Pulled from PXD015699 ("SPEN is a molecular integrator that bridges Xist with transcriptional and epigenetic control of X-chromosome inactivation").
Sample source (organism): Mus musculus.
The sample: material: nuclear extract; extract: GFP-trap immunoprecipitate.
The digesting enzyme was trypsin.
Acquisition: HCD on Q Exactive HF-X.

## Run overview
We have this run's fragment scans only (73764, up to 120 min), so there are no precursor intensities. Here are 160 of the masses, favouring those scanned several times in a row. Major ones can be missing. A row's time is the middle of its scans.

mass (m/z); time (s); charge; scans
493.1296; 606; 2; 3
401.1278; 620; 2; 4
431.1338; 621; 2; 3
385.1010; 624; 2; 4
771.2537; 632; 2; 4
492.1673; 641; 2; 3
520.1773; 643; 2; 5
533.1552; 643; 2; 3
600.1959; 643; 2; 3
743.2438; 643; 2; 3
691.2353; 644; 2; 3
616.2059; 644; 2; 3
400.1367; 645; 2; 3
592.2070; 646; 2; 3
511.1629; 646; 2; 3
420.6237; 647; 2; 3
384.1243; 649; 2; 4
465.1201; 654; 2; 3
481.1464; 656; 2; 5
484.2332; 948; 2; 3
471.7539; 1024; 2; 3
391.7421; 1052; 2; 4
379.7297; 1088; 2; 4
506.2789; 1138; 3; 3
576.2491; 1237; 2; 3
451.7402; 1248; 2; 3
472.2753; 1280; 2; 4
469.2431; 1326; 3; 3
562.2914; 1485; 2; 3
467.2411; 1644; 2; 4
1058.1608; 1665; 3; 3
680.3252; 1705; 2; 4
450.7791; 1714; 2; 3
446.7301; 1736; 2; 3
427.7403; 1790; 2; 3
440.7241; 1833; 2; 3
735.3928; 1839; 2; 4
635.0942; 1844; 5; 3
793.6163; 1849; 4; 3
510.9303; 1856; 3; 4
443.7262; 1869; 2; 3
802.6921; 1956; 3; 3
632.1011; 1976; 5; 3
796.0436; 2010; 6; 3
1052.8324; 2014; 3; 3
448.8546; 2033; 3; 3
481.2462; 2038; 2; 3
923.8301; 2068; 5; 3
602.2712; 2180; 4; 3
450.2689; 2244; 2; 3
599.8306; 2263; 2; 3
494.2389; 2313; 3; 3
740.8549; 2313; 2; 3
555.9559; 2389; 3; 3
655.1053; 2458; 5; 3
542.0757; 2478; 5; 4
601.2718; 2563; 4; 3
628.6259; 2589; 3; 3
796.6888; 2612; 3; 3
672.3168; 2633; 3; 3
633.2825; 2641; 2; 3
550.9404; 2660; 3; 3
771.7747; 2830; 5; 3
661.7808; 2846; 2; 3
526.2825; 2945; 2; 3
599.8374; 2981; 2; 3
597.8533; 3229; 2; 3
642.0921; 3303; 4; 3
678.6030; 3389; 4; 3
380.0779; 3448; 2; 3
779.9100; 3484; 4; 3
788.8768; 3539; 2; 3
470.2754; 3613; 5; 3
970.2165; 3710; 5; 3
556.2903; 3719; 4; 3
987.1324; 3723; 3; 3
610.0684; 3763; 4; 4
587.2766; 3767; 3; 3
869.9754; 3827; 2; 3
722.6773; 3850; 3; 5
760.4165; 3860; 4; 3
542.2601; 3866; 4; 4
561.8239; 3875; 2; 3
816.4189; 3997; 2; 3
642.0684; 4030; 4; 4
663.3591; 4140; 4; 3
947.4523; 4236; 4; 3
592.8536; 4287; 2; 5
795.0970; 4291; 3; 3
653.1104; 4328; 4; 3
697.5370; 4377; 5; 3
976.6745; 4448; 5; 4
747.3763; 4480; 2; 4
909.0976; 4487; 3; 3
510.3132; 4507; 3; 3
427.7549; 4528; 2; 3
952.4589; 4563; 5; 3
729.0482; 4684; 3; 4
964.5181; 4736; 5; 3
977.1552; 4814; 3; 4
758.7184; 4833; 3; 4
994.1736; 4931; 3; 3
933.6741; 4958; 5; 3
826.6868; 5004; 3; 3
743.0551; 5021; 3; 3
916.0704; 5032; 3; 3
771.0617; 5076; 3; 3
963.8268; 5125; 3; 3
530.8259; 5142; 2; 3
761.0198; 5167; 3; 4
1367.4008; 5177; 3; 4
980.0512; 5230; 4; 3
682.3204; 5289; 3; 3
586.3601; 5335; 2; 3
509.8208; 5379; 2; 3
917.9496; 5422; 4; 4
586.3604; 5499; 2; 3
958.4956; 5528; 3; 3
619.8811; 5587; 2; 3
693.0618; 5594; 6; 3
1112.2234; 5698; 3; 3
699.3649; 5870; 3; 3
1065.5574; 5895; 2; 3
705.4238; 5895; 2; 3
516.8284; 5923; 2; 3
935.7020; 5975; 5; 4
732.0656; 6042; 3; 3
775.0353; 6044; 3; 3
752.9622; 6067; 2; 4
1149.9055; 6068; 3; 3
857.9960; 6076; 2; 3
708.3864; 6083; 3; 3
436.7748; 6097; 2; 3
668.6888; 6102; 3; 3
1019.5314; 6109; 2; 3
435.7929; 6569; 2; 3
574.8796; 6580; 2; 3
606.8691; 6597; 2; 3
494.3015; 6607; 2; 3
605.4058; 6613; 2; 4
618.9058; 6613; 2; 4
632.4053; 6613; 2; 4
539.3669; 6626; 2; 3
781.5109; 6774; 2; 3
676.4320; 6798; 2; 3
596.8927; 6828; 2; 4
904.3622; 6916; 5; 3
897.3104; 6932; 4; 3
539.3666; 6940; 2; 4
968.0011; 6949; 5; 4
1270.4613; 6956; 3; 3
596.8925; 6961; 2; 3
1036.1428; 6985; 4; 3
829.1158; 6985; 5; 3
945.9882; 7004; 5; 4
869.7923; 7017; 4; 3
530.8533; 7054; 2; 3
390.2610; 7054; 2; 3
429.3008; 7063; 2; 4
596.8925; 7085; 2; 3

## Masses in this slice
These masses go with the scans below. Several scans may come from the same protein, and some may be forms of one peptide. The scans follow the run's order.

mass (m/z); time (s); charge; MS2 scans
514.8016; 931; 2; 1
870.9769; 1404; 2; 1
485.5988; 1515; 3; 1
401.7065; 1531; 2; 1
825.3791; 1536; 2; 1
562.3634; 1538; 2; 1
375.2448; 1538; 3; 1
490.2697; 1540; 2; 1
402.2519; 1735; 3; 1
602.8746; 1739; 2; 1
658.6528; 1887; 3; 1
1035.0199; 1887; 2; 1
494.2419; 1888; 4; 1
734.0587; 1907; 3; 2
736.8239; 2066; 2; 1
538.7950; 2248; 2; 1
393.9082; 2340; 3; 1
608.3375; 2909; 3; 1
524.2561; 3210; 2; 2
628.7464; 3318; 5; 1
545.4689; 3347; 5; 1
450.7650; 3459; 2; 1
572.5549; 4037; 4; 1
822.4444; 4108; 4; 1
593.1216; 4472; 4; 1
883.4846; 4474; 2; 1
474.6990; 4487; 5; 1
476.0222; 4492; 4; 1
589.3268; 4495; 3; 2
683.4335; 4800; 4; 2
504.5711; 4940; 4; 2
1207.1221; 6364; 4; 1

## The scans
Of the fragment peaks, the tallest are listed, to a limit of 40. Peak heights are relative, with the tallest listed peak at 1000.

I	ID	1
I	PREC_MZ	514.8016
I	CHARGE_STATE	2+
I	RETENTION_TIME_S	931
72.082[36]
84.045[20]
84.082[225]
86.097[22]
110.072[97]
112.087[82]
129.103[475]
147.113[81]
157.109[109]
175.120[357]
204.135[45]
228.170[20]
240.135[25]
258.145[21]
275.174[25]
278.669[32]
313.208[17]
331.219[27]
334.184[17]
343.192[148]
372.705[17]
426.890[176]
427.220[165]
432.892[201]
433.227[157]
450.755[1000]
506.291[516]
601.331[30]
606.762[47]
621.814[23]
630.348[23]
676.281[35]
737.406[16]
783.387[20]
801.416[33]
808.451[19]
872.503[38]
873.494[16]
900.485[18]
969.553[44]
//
Call: unassigned

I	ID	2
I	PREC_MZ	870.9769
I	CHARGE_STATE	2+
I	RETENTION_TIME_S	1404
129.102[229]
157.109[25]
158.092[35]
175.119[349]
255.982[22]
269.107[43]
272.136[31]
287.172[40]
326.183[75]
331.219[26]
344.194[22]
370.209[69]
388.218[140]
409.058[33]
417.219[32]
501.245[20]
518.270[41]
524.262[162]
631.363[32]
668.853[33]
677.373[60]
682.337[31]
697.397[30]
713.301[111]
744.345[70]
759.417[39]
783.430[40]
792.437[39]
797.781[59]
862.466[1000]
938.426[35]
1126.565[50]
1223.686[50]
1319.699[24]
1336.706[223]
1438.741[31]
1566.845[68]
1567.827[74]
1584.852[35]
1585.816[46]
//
Call: GTKTPINRNQLTQNR
Posterior probability: 99%
Also possible: -
From: Metastasis-associated protein MTA2 (Mta2, Q9R190)
Fragment matches: y1-H2O at 157.109 | y1-NH3 at 158.092 | y1 at 175.119 | y2-NH3 at 272.136 | b3 at 287.172 | b4-H2O at 370.209 | b4 at 388.218 | y3 at 417.219 | y4-NH3 at 501.245 | y4 at 518.270 | y5 at 631.363 | y11-NH3 2+ at 668.853 | y11 2+ at 677.373 | y6 at 759.417 | y13-NH3 2+ at 783.430 | precursor-NH3 2+ at 862.466 | y9-NH3 at 1126.565 | b11 at 1223.686 | y11-NH3 at 1336.706 | b14 at 1566.845

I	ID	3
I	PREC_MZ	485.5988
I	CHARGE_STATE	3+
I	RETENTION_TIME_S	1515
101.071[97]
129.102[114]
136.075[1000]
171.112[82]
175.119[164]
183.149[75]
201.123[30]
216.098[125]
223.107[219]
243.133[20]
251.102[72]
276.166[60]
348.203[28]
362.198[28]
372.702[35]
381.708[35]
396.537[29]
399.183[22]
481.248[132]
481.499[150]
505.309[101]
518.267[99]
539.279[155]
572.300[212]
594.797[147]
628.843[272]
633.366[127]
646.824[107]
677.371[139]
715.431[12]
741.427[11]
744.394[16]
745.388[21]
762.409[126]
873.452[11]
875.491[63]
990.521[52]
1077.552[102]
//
Against scan 2, this peptide measures about 286.16 Da lighter. Recurring here: scan 2's y1, y4 and y11 2+.
Call: TPINRNQLTQNR
Posterior probability: 99%
Also possible: -
From: Metastasis-associated protein MTA2 (Mta2, Q9R190)
Fragment matches: imm Q at 101.071 | a2 at 171.112 | y1 at 175.119 | y4 at 518.267 | y9 2+ at 572.300 | y10 2+ at 628.843 | y11 2+ at 677.371 | y7 at 873.452
Probably mixed in: YSQSDLEQTKTR (3+, m/z 485.91): b2 at 251.102 | y2 at 276.166 | y4 at 505.309 | y5 at 633.366 | y6 at 762.409 | y7 at 875.491 | y8 at 990.521 | y9 at 1077.552

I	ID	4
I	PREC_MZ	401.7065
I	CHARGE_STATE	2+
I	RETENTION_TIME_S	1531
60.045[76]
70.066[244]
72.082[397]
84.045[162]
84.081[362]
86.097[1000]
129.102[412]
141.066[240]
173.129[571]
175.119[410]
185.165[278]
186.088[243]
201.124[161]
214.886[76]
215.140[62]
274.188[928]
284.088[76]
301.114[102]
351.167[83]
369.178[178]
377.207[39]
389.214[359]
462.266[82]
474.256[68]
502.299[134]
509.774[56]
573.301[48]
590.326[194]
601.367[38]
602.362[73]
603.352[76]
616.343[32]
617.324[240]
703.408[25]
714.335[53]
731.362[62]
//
Call: ANDLDVR
Posterior probability: 99%
Also possible: -
From: Transcription factor EB (Tfeb, Q9R210)
Fragment matches: imm V at 72.082 | imm L/I at 86.097 | y1 at 175.119 | b2 at 186.088 | y2 at 274.188 | b3-NH3 at 284.088 | b3 at 301.114 | y3 at 389.214 | y4 at 502.299 | y5 at 617.324 | y6-NH3 at 714.335 | y6 at 731.362

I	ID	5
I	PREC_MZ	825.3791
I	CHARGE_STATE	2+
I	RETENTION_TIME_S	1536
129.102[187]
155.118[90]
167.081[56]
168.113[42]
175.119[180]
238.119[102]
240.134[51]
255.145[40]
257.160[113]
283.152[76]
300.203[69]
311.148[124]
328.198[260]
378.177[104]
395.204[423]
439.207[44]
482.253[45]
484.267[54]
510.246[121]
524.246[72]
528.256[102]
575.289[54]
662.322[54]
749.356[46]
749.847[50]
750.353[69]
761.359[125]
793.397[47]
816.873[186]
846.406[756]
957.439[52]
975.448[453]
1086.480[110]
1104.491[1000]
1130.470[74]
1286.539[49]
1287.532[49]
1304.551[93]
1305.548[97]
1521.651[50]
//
Call: KGAAW(+31.99)EEPSSGNGTAR
Posterior probability: 90%
Also possible: -
From: Protein RCC2 (Rcc2, Q8BK67)
Fragment matches: b2-H2O at 168.113 | y1 at 175.119 | b3-NH3 at 240.134 | b3 at 257.160 | a4 at 300.203 | b4 at 328.198 | b5-H2O at 528.256 | y6 at 575.289 | y7 at 662.322 | y8 at 749.356 | precursor-NH3 2+ at 816.873 | y9 at 846.406 | y10-H2O at 957.439 | y10 at 975.448 | y11-H2O at 1086.480 | y11 at 1104.491 | y12-H2O at 1304.551 | y12-H2O 13C at 1305.548 | y15 at 1521.651

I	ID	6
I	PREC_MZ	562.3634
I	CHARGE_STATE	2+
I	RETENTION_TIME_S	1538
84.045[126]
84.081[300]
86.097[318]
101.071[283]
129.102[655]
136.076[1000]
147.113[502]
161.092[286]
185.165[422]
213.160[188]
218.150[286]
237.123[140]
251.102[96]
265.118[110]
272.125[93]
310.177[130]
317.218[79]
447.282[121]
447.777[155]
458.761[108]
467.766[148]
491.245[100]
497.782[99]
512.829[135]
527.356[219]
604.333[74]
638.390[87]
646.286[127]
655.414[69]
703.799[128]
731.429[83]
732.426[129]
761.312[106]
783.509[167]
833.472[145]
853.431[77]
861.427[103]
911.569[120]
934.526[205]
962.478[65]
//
Call: VLQKQPLVAK
Posterior probability: 99%
Also possible: -
From: MBT domain-containing protein 1 (Mbtd1, Q6P5G3)
Fragment matches: imm Q-NH3 at 84.045 | imm K-NH3 at 84.081 | imm L/I at 86.097 | imm Q at 101.071 | y1-H2O at 129.102 | y1 at 147.113 | a2 at 185.165 | b2 at 213.160 | y2 at 218.150 | y3 at 317.218 | y8-NH3 2+ at 447.777 | y9 2+ at 512.829 | y5 at 527.356 | y6-NH3 at 638.390 | y6 at 655.414 | y7 at 783.509 | y8 at 911.569

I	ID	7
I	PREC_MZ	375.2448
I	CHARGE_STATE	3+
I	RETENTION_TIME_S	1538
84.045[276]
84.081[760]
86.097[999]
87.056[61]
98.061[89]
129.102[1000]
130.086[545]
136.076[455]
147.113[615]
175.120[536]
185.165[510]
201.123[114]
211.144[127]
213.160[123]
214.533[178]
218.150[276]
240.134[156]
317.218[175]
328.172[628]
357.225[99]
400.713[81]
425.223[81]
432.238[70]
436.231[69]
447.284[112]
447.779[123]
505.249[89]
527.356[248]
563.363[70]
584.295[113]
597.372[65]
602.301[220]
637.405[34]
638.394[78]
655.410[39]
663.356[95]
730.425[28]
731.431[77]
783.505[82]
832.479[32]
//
The same neutral mass as scan 6, at another charge and at about the same time. Recurring here: scan 6's b2, y1, y2, y3, y5, y6 and y7.
Call: VLQKQPLVAK
Posterior probability: 99%
Also possible: -
From: MBT domain-containing protein 1 (Mbtd1, Q6P5G3)
Fragment matches: imm Q-NH3 at 84.045 | imm K-NH3 at 84.081 | imm L/I at 86.097 | y1-H2O at 129.102 | y1-NH3 at 130.086 | y1 at 147.113 | a2 at 185.165 | y2-NH3 at 201.123 | int. PL at 211.144 | b2 at 213.160 | y2 at 218.150 | y3 at 317.218 | y8-NH3 2+ at 447.779 | y5 at 527.356 | b5 at 597.372 | y6-NH3 at 638.394 | y6 at 655.410 | y7 at 783.505
Probably mixed in: NRGPPPSWGR (3+, m/z 375.20): y1 at 175.120 | b3 at 328.172 | b4 at 425.223 | y4 at 505.249 | y5 at 602.301

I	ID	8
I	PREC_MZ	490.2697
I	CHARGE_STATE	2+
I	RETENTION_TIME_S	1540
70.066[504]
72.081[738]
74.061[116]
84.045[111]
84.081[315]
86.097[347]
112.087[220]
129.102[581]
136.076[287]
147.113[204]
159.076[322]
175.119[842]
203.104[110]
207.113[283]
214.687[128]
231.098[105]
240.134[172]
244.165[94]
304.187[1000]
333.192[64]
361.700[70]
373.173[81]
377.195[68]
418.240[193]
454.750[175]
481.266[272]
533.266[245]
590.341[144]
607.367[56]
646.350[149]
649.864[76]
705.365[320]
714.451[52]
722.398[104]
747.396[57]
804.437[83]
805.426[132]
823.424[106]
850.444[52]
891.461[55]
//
Call: ASVDYIRR
Posterior probability: 98%
Also possible: -
From: Transcription factor EB (Tfeb, Q9R210)
Fragment matches: imm V at 72.081 | imm L/I at 86.097 | imm R-NH3 at 112.087 | imm Y at 136.076 | b2 at 159.076 | y1 at 175.119 | b3-H2O at 240.134 | y4 2+ at 304.187 | y5 2+ at 361.700 | b4 at 373.173 | y7 2+ at 454.750 | precursor-H2O 2+ at 481.266 | y4-NH3 at 590.341 | y4 at 607.367 | y5-NH3 at 705.365 | y5 at 722.398 | y6-NH3 at 804.437 | b7 at 805.426 | y7-NH3 at 891.461

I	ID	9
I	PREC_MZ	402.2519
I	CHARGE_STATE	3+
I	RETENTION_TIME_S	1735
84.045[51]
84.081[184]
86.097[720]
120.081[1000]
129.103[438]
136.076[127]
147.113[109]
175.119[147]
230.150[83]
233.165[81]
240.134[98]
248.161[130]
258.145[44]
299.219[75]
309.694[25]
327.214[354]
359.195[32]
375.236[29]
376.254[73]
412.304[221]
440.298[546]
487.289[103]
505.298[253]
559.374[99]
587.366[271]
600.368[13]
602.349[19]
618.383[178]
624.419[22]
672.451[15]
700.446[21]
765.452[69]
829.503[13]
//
Call: RVAIFIEKTK
Posterior probability: 99%
Also possible: -
From: Protein RCC2 (Rcc2, Q8BK67)
Fragment matches: imm E-H2O at 84.045 | imm K-NH3 at 84.081 | imm L/I at 86.097 | b2-NH3 2+ at 120.081 | y1-H2O at 129.103 | y1 at 147.113 | y2-H2O at 230.150 | int. EK-H2O at 240.134 | y2 at 248.161 | int. EK at 258.145 | a3 at 299.219 | y5 2+ at 309.694 | b3 at 327.214 | int. EKT at 359.195 | y3 at 376.254 | a4 at 412.304 | b4 at 440.298 | y4-H2O at 487.289 | y4 at 505.298 | a5 at 559.374 | b5 at 587.366 | y5-H2O at 600.368 | y5 at 618.383 | b6 at 700.446 | y6 at 765.452

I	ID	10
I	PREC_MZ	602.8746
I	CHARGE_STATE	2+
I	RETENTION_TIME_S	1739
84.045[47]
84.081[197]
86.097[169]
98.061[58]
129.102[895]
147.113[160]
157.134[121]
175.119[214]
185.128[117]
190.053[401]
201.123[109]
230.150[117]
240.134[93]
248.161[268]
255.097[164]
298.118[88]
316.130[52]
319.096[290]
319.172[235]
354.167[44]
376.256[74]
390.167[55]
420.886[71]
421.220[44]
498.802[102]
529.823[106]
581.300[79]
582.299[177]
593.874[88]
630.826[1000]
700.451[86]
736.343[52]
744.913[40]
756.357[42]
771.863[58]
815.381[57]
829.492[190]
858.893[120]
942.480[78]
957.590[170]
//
Same neutral mass as scan 9, at another charge and at about the same time. Recurring here: scan 9's b6, y1, y2 and y3.
Call: RVAIFIEKTK
Posterior probability: 90%
Also possible: -
From: Protein RCC2 (Rcc2, Q8BK67)
Fragment matches: imm E-H2O at 84.045 | imm K-NH3 at 84.081 | imm L/I at 86.097 | y1-H2O at 129.102 | y1 at 147.113 | y2-H2O at 230.150 | y2 at 248.161 | y3 at 376.256 | b9 2+ at 529.823 | precursor-H2O 2+ at 593.874 | b6 at 700.451 | b7 at 829.492 | b8 at 957.590

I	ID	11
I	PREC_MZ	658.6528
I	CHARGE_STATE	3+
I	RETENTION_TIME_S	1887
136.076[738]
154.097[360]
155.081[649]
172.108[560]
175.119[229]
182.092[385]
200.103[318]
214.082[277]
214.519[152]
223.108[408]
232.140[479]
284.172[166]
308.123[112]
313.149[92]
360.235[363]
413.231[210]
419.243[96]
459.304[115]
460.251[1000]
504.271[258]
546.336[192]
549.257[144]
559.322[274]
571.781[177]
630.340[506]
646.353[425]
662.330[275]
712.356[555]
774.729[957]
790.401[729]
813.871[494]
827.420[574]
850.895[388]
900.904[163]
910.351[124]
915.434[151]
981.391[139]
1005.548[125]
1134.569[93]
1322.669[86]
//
Call: GSSYGVTSTESYKETLHK
Posterior probability: 90%
Also possible: -
From: RNA-binding protein 10 (Rbm10, Q99KG3)
Fragment matches: imm Y at 136.076 | b3-H2O at 214.082 | y2 at 284.172 | int. SYG at 308.123 | y12 2+ at 712.356 | y14 2+ at 790.401 | y16 2+ at 915.434 | y8 at 1005.548 | y9 at 1134.569 | y11 at 1322.669

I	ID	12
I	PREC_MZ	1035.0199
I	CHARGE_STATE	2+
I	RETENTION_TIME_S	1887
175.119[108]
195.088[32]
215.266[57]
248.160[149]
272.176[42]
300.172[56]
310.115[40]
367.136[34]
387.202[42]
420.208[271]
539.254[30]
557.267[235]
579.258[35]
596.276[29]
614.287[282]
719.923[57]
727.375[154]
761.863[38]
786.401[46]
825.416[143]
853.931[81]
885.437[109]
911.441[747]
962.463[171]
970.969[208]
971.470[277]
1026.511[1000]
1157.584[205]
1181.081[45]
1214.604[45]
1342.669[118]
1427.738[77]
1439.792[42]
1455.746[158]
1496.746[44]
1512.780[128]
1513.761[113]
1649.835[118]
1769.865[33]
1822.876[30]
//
Call: LWSWGRNEKGQLGHGDTK
Posterior probability: 99%
Also possible: -
From: Protein RCC2 (Rcc2, Q8BK67)
Fragment matches: int. GH at 195.088 | y2 at 248.160 | a2 at 272.176 | b2 at 300.172 | int. HGD at 310.115 | int. GHGD at 367.136 | b3 at 387.202 | y4 at 420.208 | y5-H2O at 539.254 | y5 at 557.267 | y6-H2O at 596.276 | y6 at 614.287 | y7 at 727.375 | b6 at 786.401 | b14 2+ at 825.416 | b15 2+ at 853.931 | y16 2+ at 885.437 | b16 2+ at 911.441 | precursor-NH3 2+ at 1026.511 | b9 at 1157.584 | b10 at 1214.604 | b11 at 1342.669 | b12 at 1455.746 | y14 at 1496.746 | b13 at 1512.780 | b14 at 1649.835 | y16 at 1769.865

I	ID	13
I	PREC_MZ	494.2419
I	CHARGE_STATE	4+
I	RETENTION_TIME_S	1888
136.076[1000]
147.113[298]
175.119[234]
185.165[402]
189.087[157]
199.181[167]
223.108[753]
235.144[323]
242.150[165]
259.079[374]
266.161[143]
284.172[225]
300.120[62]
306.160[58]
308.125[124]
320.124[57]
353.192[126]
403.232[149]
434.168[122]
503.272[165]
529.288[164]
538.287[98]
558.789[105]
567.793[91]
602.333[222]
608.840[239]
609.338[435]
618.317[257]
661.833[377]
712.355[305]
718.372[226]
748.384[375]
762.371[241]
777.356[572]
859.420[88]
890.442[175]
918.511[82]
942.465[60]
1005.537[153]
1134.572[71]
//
The same neutral mass as scan 11, at another charge and at about the same time. Shared peaks include that scan's y2, y8, y9 and y12 2+.
Call: GSSYGVTSTESYKETLHK
Posterior probability: 90%
Also possible: -
From: RNA-binding protein 10 (Rbm10, Q99KG3)
Fragment matches: imm Y at 136.076 | y1 at 147.113 | y2-H2O at 266.161 | y2 at 284.172 | int. SYG at 308.125 | b5-H2O at 434.168 | y8 2+ at 503.272 | y9-H2O 2+ at 558.789 | y9 2+ at 567.793 | y5-H2O at 609.338 | y10 2+ at 618.317 | y11 2+ at 661.833 | y12 2+ at 712.355 | y7 at 918.511 | y8 at 1005.537 | y9 at 1134.572

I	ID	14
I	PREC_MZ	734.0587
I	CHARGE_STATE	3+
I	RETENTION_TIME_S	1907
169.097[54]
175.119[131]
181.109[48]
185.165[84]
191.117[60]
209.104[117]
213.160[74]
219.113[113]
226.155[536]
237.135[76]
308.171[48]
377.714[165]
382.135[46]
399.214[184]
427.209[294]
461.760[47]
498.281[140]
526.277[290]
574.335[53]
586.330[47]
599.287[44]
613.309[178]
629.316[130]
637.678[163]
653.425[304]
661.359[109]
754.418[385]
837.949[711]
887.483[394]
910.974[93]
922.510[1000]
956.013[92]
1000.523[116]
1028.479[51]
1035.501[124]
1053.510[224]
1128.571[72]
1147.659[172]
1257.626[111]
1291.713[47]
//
Call: FAAHVSPAQGSPKPAPAASPGVR
Posterior probability: 99%
Also possible: -
From: Transcription factor EB (Tfeb, Q9R210)
Fragment matches: int. PA at 169.097 | y1 at 175.119 | int. AH-CO at 181.109 | a2 at 191.117 | int. AH at 209.104 | b2 at 219.113 | int. PK at 226.155 | int. HV at 237.135 | int. AHV at 308.171 | y8 2+ at 377.714 | a4 at 399.214 | b4 at 427.209 | y10 2+ at 461.760 | a5 at 498.281 | b5 at 526.277 | y12 2+ at 574.335 | y6 at 586.330 | b6 at 613.309 | y20 3+ at 637.678 | y21 3+ at 661.359 | y8 at 754.418 | y18 2+ at 837.949 | y19 2+ at 887.483 | y10 at 922.510 | y20 2+ at 956.013 | b11-H2O at 1035.501 | b11 at 1053.510 | y12 at 1147.659 | y14 at 1291.713

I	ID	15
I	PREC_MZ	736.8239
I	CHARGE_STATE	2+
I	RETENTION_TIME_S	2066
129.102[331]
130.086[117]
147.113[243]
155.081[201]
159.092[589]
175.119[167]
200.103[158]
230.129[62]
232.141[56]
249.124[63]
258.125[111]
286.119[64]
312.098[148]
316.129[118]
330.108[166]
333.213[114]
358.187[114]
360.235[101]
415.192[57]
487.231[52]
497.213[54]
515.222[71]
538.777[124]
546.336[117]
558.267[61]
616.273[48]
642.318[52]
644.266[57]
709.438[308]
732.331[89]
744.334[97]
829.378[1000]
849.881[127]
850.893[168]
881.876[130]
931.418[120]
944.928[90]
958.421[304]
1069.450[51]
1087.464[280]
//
Call: GAAWEEPSSGN(-17.03)GTAR
Posterior probability: 70%
Also possible: -
From: Protein RCC2 (Rcc2, Q8BK67), if the peptide is right
Fragment matches: imm W at 159.092 | y1 at 175.119 | b3 at 200.103 | int. AW-CO at 230.129 | int. AW at 258.125 | int. WE at 316.129 | y9 2+ at 415.192 | a5 at 487.231 | b5-H2O at 497.213 | b5 at 515.222 | y6 at 558.267 | a6 at 616.273 | b6 at 644.266 | y8 at 732.331 | y9 at 829.378 | y10 at 958.421 | y11-H2O at 1069.450 | y11 at 1087.464

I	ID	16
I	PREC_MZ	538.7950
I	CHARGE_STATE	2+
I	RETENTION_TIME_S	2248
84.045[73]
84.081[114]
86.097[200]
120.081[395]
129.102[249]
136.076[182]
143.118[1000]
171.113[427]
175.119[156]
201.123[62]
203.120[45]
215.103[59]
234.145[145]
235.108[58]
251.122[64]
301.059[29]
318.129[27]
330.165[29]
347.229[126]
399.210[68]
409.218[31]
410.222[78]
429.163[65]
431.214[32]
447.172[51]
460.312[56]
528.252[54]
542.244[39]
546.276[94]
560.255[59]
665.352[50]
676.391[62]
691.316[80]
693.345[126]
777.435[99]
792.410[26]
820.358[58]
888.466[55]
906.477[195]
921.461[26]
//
Call: AVETTDIISK
Posterior probability: 99%
Also possible: -
From: Serine/threonine-protein phosphatase PGAM5, mitochondrial (Pgam5, Q8BX10)
Fragment matches: imm E-H2O at 84.045 | imm K-NH3 at 84.081 | imm L/I at 86.097 | y1-H2O at 129.102 | a2 at 143.118 | b2 at 171.113 | int. IS at 201.123 | y2 at 234.145 | int. TTD at 318.129 | int. VET at 330.165 | y3 at 347.229 | int. VETT at 431.214 | int. ETTD at 447.172 | y4 at 460.312 | y6 at 676.391 | y7 at 777.435 | y8-H2O at 888.466 | y8 at 906.477

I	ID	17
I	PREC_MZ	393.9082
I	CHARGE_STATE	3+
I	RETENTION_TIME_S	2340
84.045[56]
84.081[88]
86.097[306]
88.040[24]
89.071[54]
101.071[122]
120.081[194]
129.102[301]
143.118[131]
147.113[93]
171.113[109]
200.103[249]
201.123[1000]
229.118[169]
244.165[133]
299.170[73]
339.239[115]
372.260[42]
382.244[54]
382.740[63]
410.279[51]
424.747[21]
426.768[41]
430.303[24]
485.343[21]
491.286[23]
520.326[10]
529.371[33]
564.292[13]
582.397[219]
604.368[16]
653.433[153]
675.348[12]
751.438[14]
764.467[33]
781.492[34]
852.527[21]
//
Call: DLVAQAPLKPK
Posterior probability: 99%
Also possible: -
From: Metastasis-associated protein MTA2 (Mta2, Q9R190)
Fragment matches: imm Q-NH3 at 84.045 | imm K-NH3 at 84.081 | imm L/I at 86.097 | a1 at 88.040 | imm Q at 101.071 | y1-H2O at 129.102 | int. VA-CO at 143.118 | y1 at 147.113 | int. VA at 171.113 | int. AQ at 200.103 | a2 at 201.123 | b2 at 229.118 | y2 at 244.165 | int. VAQ at 299.170 | int. PLK at 339.239 | y3 at 372.260 | y7-NH3 2+ at 382.740 | int. APLK at 410.279 | y8 2+ at 426.768 | y4 at 485.343 | y5 at 582.397 | y6 at 653.433 | y7-NH3 at 764.467 | y7 at 781.492 | y8 at 852.527

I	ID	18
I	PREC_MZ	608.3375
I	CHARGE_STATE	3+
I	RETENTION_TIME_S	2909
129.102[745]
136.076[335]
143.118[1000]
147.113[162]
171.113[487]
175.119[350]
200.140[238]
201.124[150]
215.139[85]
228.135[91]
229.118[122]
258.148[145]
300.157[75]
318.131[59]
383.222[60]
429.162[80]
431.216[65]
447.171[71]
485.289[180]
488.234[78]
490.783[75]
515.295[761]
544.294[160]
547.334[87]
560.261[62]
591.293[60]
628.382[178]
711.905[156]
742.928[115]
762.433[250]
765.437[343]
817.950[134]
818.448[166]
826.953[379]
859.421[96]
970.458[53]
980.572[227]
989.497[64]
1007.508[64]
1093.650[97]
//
Against scan 16, the neutral mass is about 746.42 Da heavier. Recurring here: that scan's b2. Shifted by that mass: scan 16's y2 to 980.572 (y9 here), y3 to 1093.650 (y10 here).
Call: AVETTDIISKHLPGVSR
Posterior probability: 99%
Also possible: -
From: Serine/threonine-protein phosphatase PGAM5, mitochondrial (Pgam5, Q8BX10)
Fragment matches: a2 at 143.118 | b2 at 171.113 | y1 at 175.119 | int. IS at 201.124 | int. VE at 229.118 | y5 2+ at 258.148 | b3 at 300.157 | int. TTD at 318.131 | y7 2+ at 383.222 | int. VETT at 431.216 | int. ETTD at 447.171 | y9 2+ at 490.783 | y5 at 515.295 | y10 2+ at 547.334 | y6 at 628.382 | y13 2+ at 711.905 | y14 2+ at 762.433 | y7 at 765.437 | y15-H2O 2+ at 817.950 | y15-NH3 2+ at 818.448 | y15 2+ at 826.953 | y9 at 980.572 | y10 at 1093.650

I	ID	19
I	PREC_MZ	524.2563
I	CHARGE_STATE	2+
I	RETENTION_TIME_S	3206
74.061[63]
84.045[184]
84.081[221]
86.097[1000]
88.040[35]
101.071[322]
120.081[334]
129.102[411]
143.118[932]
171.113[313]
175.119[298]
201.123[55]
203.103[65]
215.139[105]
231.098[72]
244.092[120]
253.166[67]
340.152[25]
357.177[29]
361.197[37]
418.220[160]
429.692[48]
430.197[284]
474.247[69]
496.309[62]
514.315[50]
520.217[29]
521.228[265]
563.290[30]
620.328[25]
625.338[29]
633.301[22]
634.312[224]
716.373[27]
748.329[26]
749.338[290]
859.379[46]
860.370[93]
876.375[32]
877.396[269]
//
Call: AVQDLCGWR
Posterior probability: 99%
Also possible: -
From: Protein RCC2 (Rcc2, Q8BK67)
Fragment matches: imm Q-NH3 at 84.045 | imm L/I at 86.097 | imm D at 88.040 | imm Q at 101.071 | a2 at 143.118 | b2 at 171.113 | y1 at 175.119 | int. QD at 244.092 | int. QDL at 357.177 | y2 at 361.197 | y3 at 418.220 | y7-H2O 2+ at 430.197 | y4 at 521.228 | y5 at 634.312 | y6 at 749.338 | y7-H2O at 859.379 | y7-NH3 at 860.370 | y7 at 877.396

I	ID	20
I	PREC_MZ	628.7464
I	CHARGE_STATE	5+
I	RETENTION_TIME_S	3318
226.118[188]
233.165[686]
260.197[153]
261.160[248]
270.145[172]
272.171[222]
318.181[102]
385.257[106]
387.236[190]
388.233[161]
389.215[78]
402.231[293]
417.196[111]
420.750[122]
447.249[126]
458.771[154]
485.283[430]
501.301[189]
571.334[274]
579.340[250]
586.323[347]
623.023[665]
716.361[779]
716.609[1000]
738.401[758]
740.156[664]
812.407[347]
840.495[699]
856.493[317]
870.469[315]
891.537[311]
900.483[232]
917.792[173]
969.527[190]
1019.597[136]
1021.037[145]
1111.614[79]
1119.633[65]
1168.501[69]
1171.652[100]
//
Call: TLVLNRGEVHLNEVPQPASGEGTNIKLPR selected as M+1
Posterior probability: 60%
Also possible: -
From: Little elongation complex subunit 1 (Ice1, E9Q286), if the peptide is right
Fragment matches: y2 at 272.171 | y3 at 385.257 | y13 3+ at 447.249 | y11 2+ at 586.323 | b13 2+ at 738.401 | b16 2+ at 900.483 | b10 at 1119.633 | y11 at 1171.652

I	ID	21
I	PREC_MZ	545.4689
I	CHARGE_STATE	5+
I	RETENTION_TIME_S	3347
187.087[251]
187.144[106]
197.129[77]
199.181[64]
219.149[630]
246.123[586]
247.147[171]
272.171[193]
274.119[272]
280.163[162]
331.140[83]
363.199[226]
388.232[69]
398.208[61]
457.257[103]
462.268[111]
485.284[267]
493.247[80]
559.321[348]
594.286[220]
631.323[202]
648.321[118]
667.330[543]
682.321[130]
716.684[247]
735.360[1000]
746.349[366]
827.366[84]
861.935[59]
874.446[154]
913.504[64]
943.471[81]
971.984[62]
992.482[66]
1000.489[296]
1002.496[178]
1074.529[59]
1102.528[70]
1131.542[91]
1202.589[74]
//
Call: VFSWGFGGYGRLGHAEQKDEMVPR
Posterior probability: 99%
Also possible: -
From: Protein RCC2 (Rcc2, Q8BK67)
Fragment matches: int. VP at 197.129 | a2 at 219.149 | int. SW-CO at 246.123 | b2 at 247.147 | y2 at 272.171 | int. SW at 274.119 | int. SWG at 331.140 | y8-NH3 2+ at 493.247 | y5 at 631.323 | y17 3+ at 648.321 | y18 3+ at 667.330 | y20 3+ at 735.360 | y6 at 746.349 | y15 2+ at 861.935 | y7 at 874.446 | y16 2+ at 943.471 | y17 2+ at 971.984 | y18 2+ at 1000.489 | y8 at 1002.496 | y20 2+ at 1102.528 | y9 at 1131.542 | y10 at 1202.589

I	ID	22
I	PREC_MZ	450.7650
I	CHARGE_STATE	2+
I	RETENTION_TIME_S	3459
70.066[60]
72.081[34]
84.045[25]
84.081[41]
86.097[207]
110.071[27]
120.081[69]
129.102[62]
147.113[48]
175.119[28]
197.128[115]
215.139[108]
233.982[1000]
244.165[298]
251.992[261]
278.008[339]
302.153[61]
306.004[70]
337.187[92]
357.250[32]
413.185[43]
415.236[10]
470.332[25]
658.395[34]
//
Call: ELGMLIPK
Posterior probability: 99%
Also possible: -
From: Transcription factor EB (Tfeb, Q9R210)
Fragment matches: imm P at 70.066 | imm E-H2O at 84.045 | imm K-NH3 at 84.081 | imm L/I at 86.097 | y1-H2O at 129.102 | y1 at 147.113 | a2 at 215.139 | y2 at 244.165 | int. LGM at 302.153 | y3 at 357.250 | b4-H2O at 413.185 | int. LGML at 415.236 | y4 at 470.332 | y6 at 658.395

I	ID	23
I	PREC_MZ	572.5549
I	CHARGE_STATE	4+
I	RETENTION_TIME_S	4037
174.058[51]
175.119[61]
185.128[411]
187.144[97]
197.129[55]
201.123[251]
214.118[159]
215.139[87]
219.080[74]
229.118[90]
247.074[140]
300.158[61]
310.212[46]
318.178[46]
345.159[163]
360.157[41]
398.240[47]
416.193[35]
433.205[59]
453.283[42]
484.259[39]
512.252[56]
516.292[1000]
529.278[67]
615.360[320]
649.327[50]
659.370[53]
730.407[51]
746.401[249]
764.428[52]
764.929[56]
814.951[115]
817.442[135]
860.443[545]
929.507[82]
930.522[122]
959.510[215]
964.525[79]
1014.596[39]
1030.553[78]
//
Call: MDLADLTEQQKIVQRLEEK
Posterior probability: 90%
Also possible: -
From: Mitochondrial ribosome-associated GTPase 1 (Mtg1, Q8R2R6)
Fragment matches: a2 at 219.080 | b2 at 247.074 | b3 at 360.157 | y12 2+ at 764.428 | y12 2+ 13C at 764.929 | y13 2+ at 814.951 | y16 2+ at 964.525 | y8 at 1014.596

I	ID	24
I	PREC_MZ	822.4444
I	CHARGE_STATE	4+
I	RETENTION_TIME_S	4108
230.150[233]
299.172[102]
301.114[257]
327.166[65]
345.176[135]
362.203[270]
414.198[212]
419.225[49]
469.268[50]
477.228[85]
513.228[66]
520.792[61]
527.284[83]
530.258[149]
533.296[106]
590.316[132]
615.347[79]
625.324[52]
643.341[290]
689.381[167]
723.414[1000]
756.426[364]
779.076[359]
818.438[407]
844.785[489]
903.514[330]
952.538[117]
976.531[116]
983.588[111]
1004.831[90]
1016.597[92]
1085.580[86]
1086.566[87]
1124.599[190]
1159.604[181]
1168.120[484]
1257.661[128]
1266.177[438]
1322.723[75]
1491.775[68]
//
Call: TKDGQILPVPNVVVRDVACGANHTLVLDSQK
Posterior probability: 90%
Also possible: -
From: Protein RCC2 (Rcc2, Q8BK67)
Fragment matches: b2 at 230.150 | int. GQI at 299.172 | int. DGQ at 301.114 | b3-H2O at 327.166 | b3 at 345.176 | y3 at 362.203 | int. DGQI at 414.198 | y4 at 477.228 | b5-NH3 at 513.228 | y9 2+ at 520.792 | b5 at 530.258 | y5 at 590.316 | a6 at 615.347 | b6-H2O at 625.324 | b6 at 643.341 | y6 at 689.381 | b7 at 756.426 | y22 3+ at 779.076 | y8 at 903.514 | b9 at 952.538 | y22-NH3 2+ at 1159.604 | y22 2+ at 1168.120 | y24-NH3 2+ at 1257.661 | y24 2+ at 1266.177 | y25 2+ at 1322.723

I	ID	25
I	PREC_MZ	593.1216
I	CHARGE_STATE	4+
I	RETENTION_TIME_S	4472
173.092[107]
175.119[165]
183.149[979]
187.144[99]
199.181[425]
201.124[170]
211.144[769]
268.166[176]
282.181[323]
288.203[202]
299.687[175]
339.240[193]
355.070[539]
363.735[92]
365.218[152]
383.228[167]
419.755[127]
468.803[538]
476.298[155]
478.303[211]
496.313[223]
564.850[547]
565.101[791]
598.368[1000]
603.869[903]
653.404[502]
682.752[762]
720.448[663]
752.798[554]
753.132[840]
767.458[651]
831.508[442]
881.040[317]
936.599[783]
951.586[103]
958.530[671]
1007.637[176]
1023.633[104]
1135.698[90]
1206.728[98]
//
Call: LPLATIVKDLVAQAPLKPKTPR
Posterior probability: 99%
Also possible: -
From: Metastasis-associated protein MTA2 (Mta2, Q9R190)
Fragment matches: int. AT at 173.092 | y1 at 175.119 | a2 at 183.149 | b2 at 211.144 | int. PLA at 282.181 | y5 2+ at 299.687 | int. PLK at 339.240 | y6 2+ at 363.735 | int. PLAT at 383.228 | y8 2+ at 468.803 | b9 2+ at 476.298 | b5-H2O at 478.303 | b5 at 496.313 | y21 4+ at 564.850 | y21 4+ 13C at 565.101 | y5 at 598.368 | y11 2+ at 603.869 | y12 2+ at 653.404 | y19 3+ at 682.752 | y20 3+ at 720.448 | y21 3+ at 752.798 | y21 3+ 13C at 753.132 | y14 2+ at 767.458 | y15 2+ at 831.508 | y16 2+ at 881.040 | y8 at 936.599 | b9 at 951.586 | y9 at 1007.637 | y19 2+ at 1023.633 | y10 at 1135.698 | y11 at 1206.728

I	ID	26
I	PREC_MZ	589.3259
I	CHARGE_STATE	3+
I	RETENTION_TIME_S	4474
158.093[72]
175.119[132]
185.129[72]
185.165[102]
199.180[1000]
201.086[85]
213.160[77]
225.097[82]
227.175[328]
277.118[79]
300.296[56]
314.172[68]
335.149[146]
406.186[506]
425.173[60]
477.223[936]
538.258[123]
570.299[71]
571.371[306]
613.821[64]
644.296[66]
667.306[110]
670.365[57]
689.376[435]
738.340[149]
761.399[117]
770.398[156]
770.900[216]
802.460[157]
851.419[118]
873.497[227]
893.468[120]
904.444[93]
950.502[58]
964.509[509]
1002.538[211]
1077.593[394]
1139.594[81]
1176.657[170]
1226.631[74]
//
Call: LIEALSHEAIVLAACGR
Posterior probability: 99%
Also possible: -
From: Protein RCC2 (Rcc2, Q8BK67)
Fragment matches: y1-NH3 at 158.093 | y1 at 175.119 | int. AL at 185.129 | int. IV-CO at 185.165 | a2 at 199.180 | int. EA at 201.086 | int. IV at 213.160 | int. SH at 225.097 | b2 at 227.175 | int. IEA at 314.172 | y3 at 335.149 | y4 at 406.186 | y5 at 477.223 | y11 2+ at 570.299 | y12 2+ at 613.821 | y13 2+ at 670.365 | y7 at 689.376 | y15-H2O 2+ at 761.399 | y15 2+ at 770.398 | y15 2+ 13C at 770.900 | y8 at 802.460 | y9 at 873.497 | b8 at 893.468 | b9 at 964.509 | y10 at 1002.538 | b10 at 1077.593 | y11 at 1139.594 | b11 at 1176.657 | y12 at 1226.631

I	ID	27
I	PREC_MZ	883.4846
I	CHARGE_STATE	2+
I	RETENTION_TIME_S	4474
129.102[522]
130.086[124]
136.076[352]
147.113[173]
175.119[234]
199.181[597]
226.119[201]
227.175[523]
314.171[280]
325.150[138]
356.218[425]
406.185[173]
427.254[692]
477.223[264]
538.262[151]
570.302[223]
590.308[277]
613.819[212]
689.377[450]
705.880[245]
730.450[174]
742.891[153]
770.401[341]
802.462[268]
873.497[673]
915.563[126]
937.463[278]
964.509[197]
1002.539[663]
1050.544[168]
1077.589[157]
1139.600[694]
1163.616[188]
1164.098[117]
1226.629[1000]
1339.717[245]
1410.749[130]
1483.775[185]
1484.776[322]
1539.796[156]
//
The same neutral mass as scan 26, at another charge and at about the same time. Recurring here: scan 26's y8, y9, y10, y11, y11 2+, y12, y12 2+ and y15 2+.
Call: LIEALSHEAIVLAACGR
Posterior probability: 99%
Also possible: -
From: Protein RCC2 (Rcc2, Q8BK67)
Fragment matches: y1 at 175.119 | a2 at 199.181 | b2 at 227.175 | int. IEA at 314.171 | b3 at 356.218 | y4 at 406.185 | b4 at 427.254 | y5 at 477.223 | y11 2+ at 570.302 | y6 at 590.308 | y12 2+ at 613.819 | y7 at 689.377 | y14 2+ at 705.880 | y15 2+ at 770.401 | y8 at 802.462 | y9 at 873.497 | b9 at 964.509 | y10 at 1002.539 | b10 at 1077.589 | y11 at 1139.600 | y12 at 1226.629 | y13 at 1339.717 | y14 at 1410.749 | y15 at 1539.796

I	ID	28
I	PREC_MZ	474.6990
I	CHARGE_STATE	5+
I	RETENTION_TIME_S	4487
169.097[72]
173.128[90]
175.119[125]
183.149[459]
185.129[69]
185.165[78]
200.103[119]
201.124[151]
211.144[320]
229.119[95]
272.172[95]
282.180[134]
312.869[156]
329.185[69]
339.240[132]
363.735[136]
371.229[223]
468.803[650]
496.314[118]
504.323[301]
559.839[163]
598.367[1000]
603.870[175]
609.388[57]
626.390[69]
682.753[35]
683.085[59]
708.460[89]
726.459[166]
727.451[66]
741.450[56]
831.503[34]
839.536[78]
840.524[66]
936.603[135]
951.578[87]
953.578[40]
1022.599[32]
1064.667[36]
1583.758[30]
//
Same neutral mass as scan 25, in a different charge state and at about the same time. The peaks in common include that scan's y1, y5, y6 2+, y8, y8 2+, y11 2+, y15 2+ and y19 3+.
Call: LPLATIVKDLVAQAPLKPKTPR
Posterior probability: 99%
Also possible: -
From: Metastasis-associated protein MTA2 (Mta2, Q9R190)
Fragment matches: int. AP at 169.097 | y1 at 175.119 | a2 at 183.149 | int. LA at 185.129 | int. AQ at 200.103 | int. DL-CO at 201.124 | b2 at 211.144 | int. DL at 229.119 | y2 at 272.172 | int. PLA at 282.180 | y8 3+ at 312.869 | int. PLK at 339.240 | y6 2+ at 363.735 | y8 2+ at 468.803 | b5 at 496.314 | y9 2+ at 504.323 | y10-NH3 2+ at 559.839 | y5 at 598.367 | y11 2+ at 603.870 | b6 at 609.388 | y19 3+ at 682.753 | y19 3+ 13C at 683.085 | b7 at 708.460 | y6 at 726.459 | y15 2+ at 831.503 | y7 at 839.536 | y8 at 936.603 | b9 at 951.578 | b10 at 1064.667

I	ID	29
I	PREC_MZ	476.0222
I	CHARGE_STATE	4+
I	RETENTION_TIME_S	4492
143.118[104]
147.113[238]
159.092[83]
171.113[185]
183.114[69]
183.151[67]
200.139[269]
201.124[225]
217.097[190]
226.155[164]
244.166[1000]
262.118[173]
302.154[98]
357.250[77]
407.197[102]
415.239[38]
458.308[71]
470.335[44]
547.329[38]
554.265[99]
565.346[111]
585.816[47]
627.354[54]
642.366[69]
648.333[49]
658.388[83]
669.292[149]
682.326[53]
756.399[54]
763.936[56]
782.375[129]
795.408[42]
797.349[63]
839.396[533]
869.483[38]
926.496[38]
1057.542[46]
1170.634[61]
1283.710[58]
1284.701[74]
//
Relative to scan 22, the neutral mass is about 1000.54 Da heavier. The peaks in common include scan 22's y1, y2, y3, y4 and y6.
Call: FNINDRIKELGMLIPK
Posterior probability: 90%
Also possible: -
From: Transcription factor EB (Tfeb, Q9R210)
Fragment matches: y1 at 147.113 | y2-H2O at 226.155 | y2 at 244.166 | b2 at 262.118 | int. LGM at 302.154 | y3 at 357.250 | int. LGML at 415.239 | y4 at 470.335 | y14 3+ at 547.329 | y6 at 658.388 | y13 2+ at 763.936 | b15-NH3 2+ at 869.483

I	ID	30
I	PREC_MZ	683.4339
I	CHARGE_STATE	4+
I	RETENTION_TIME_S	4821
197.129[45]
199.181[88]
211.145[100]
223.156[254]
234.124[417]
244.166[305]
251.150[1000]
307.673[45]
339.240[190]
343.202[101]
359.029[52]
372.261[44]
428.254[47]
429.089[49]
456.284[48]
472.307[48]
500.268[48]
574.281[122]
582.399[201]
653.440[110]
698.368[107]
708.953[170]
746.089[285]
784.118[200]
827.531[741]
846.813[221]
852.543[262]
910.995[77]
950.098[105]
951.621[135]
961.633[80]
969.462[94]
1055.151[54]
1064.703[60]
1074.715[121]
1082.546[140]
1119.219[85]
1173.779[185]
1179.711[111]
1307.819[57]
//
Against scan 17, the neutral mass is about 1551.00 Da heavier. Recurring here: that scan's y2, y3, y5, y6 and y8.
Call: IHPLVRLPLATIVKDLVAQAPLKPK
Posterior probability: 90%
Also possible: -
From: Metastasis-associated protein MTA2 (Mta2, Q9R190)
Fragment matches: int. PL at 211.145 | a2 at 223.156 | y2 at 244.166 | b2 at 251.150 | int. PLK at 339.240 | int. VKD at 343.202 | y3 at 372.261 | int. IVKD at 456.284 | y5 at 582.399 | y6 at 653.440 | y23 3+ at 827.531 | y8 at 852.543 | y10 at 1064.703 | y11 at 1179.711 | y12 at 1307.819

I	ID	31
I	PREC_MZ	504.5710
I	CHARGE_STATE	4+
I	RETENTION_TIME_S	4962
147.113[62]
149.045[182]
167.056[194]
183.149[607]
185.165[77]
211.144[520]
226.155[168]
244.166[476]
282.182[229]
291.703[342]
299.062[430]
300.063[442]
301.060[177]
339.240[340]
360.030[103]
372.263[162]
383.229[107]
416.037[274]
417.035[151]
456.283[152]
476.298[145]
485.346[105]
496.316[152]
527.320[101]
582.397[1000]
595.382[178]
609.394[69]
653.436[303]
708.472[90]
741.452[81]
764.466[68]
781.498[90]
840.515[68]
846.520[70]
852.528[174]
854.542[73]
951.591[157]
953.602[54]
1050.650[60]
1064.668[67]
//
Against scan 25, the neutral mass is about 354.20 Da lighter. Shared peaks include that scan's b2, b5, b9 and b9 2+. Moved by the same mass, divided by the ion's charge: scan 25's y5 to 244.166 (y2 here), y8 to 582.397 (y5 here), y8 2+ to 291.703 (y5 2+ here), y9 to 653.436 (y6 here), y10 to 781.498 (y7 here).
Call: LPLATIVKDLVAQAPLKPK
Posterior probability: 99%
Also possible: -
From: Metastasis-associated protein MTA2 (Mta2, Q9R190)
Fragment matches: y1 at 147.113 | a2 at 183.149 | b2 at 211.144 | y2-H2O at 226.155 | y2 at 244.166 | int. PLA at 282.182 | y5 2+ at 291.703 | int. PLK at 339.240 | y3 at 372.263 | int. PLAT at 383.229 | int. IVKD at 456.283 | b9 2+ at 476.298 | y4 at 485.346 | b5 at 496.316 | y5 at 582.397 | int. PLATIV at 595.382 | b6 at 609.394 | y6 at 653.436 | b7 at 708.472 | y7-NH3 at 764.466 | y7 at 781.498 | y16 2+ at 846.520 | y8 at 852.528 | b9 at 951.591 | b10 at 1064.668

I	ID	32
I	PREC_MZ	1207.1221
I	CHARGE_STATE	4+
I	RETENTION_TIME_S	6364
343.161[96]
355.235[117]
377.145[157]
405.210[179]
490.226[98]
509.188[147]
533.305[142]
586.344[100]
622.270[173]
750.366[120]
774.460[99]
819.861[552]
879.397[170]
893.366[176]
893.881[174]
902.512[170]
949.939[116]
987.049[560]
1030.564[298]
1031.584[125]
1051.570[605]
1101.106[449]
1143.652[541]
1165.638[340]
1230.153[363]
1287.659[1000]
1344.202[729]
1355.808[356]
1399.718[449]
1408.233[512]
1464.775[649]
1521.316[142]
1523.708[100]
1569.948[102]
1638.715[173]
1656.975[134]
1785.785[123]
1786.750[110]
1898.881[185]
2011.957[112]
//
Call: no reliable match

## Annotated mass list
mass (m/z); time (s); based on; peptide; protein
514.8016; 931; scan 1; not assigned; -
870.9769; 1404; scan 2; GTKTPINRNQLTQNR; Mta2
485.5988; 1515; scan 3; TPINRNQLTQNR; Mta2
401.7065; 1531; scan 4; ANDLDVR; Tfeb
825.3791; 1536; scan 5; KGAAW(+31.99)EEPSSGNGTAR; Rcc2
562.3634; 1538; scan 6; VLQKQPLVAK; Mbtd1
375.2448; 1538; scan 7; VLQKQPLVAK; Mbtd1
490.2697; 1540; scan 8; ASVDYIRR; Tfeb
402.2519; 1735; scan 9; RVAIFIEKTK; Rcc2
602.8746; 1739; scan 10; RVAIFIEKTK; Rcc2
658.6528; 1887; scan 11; GSSYGVTSTESYKETLHK; Rbm10
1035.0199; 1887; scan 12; LWSWGRNEKGQLGHGDTK; Rcc2
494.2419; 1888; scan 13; GSSYGVTSTESYKETLHK; Rbm10
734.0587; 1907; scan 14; FAAHVSPAQGSPKPAPAASPGVR; Tfeb
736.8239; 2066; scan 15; GAAWEEPSSGN(-17.03)GTAR (uncertain); Rcc2, if the peptide is right
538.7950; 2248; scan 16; AVETTDIISK; Pgam5
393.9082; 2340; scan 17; DLVAQAPLKPK; Mta2
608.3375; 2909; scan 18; AVETTDIISKHLPGVSR; Pgam5
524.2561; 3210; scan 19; AVQDLCGWR; Rcc2
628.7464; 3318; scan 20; TLVLNRGEVHLNEVPQPASGEGTNIKLPR selected as M+1 (uncertain); Ice1, if the peptide is right
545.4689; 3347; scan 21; VFSWGFGGYGRLGHAEQKDEMVPR; Rcc2
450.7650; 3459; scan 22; ELGMLIPK; Tfeb
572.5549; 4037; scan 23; MDLADLTEQQKIVQRLEEK; Mtg1
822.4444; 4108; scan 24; TKDGQILPVPNVVVRDVACGANHTLVLDSQK; Rcc2
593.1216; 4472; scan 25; LPLATIVKDLVAQAPLKPKTPR; Mta2
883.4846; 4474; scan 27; LIEALSHEAIVLAACGR; Rcc2
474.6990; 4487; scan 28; LPLATIVKDLVAQAPLKPKTPR; Mta2
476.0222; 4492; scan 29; FNINDRIKELGMLIPK; Tfeb
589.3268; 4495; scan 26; LIEALSHEAIVLAACGR; Rcc2
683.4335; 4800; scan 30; IHPLVRLPLATIVKDLVAQAPLKPK; Mta2
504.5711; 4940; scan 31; LPLATIVKDLVAQAPLKPK; Mta2
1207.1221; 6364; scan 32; not assigned; -

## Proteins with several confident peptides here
- Scans 2, 3, 17, 25, 28, 30 and 31: 6 peptides of Metastasis-associated protein MTA2 (Mta2, Q9R190). These scans cover residues 509-551 of its 668 residues.
- Scans 4, 8, 14, 22 and 29: 5 peptides of Transcription factor EB (Tfeb, Q9R210). These scans cover residues 103-125, 248-270 and 279-286 of its 475 residues.
- Scans 5, 9, 10, 12, 19, 21, 24, 26 and 27: 7 peptides of Protein RCC2 (Rcc2, Q8BK67). These scans cover residues 5-20, 169-186, 193-209, 309-347, 349-372 and 421-429 of its 520 residues. Scan 15 may belong here too.
- Scans 16 and 18: 2 peptides of Serine/threonine-protein phosphatase PGAM5, mitochondrial (Pgam5, Q8BX10). These scans cover residues 152-168 of its 288 residues.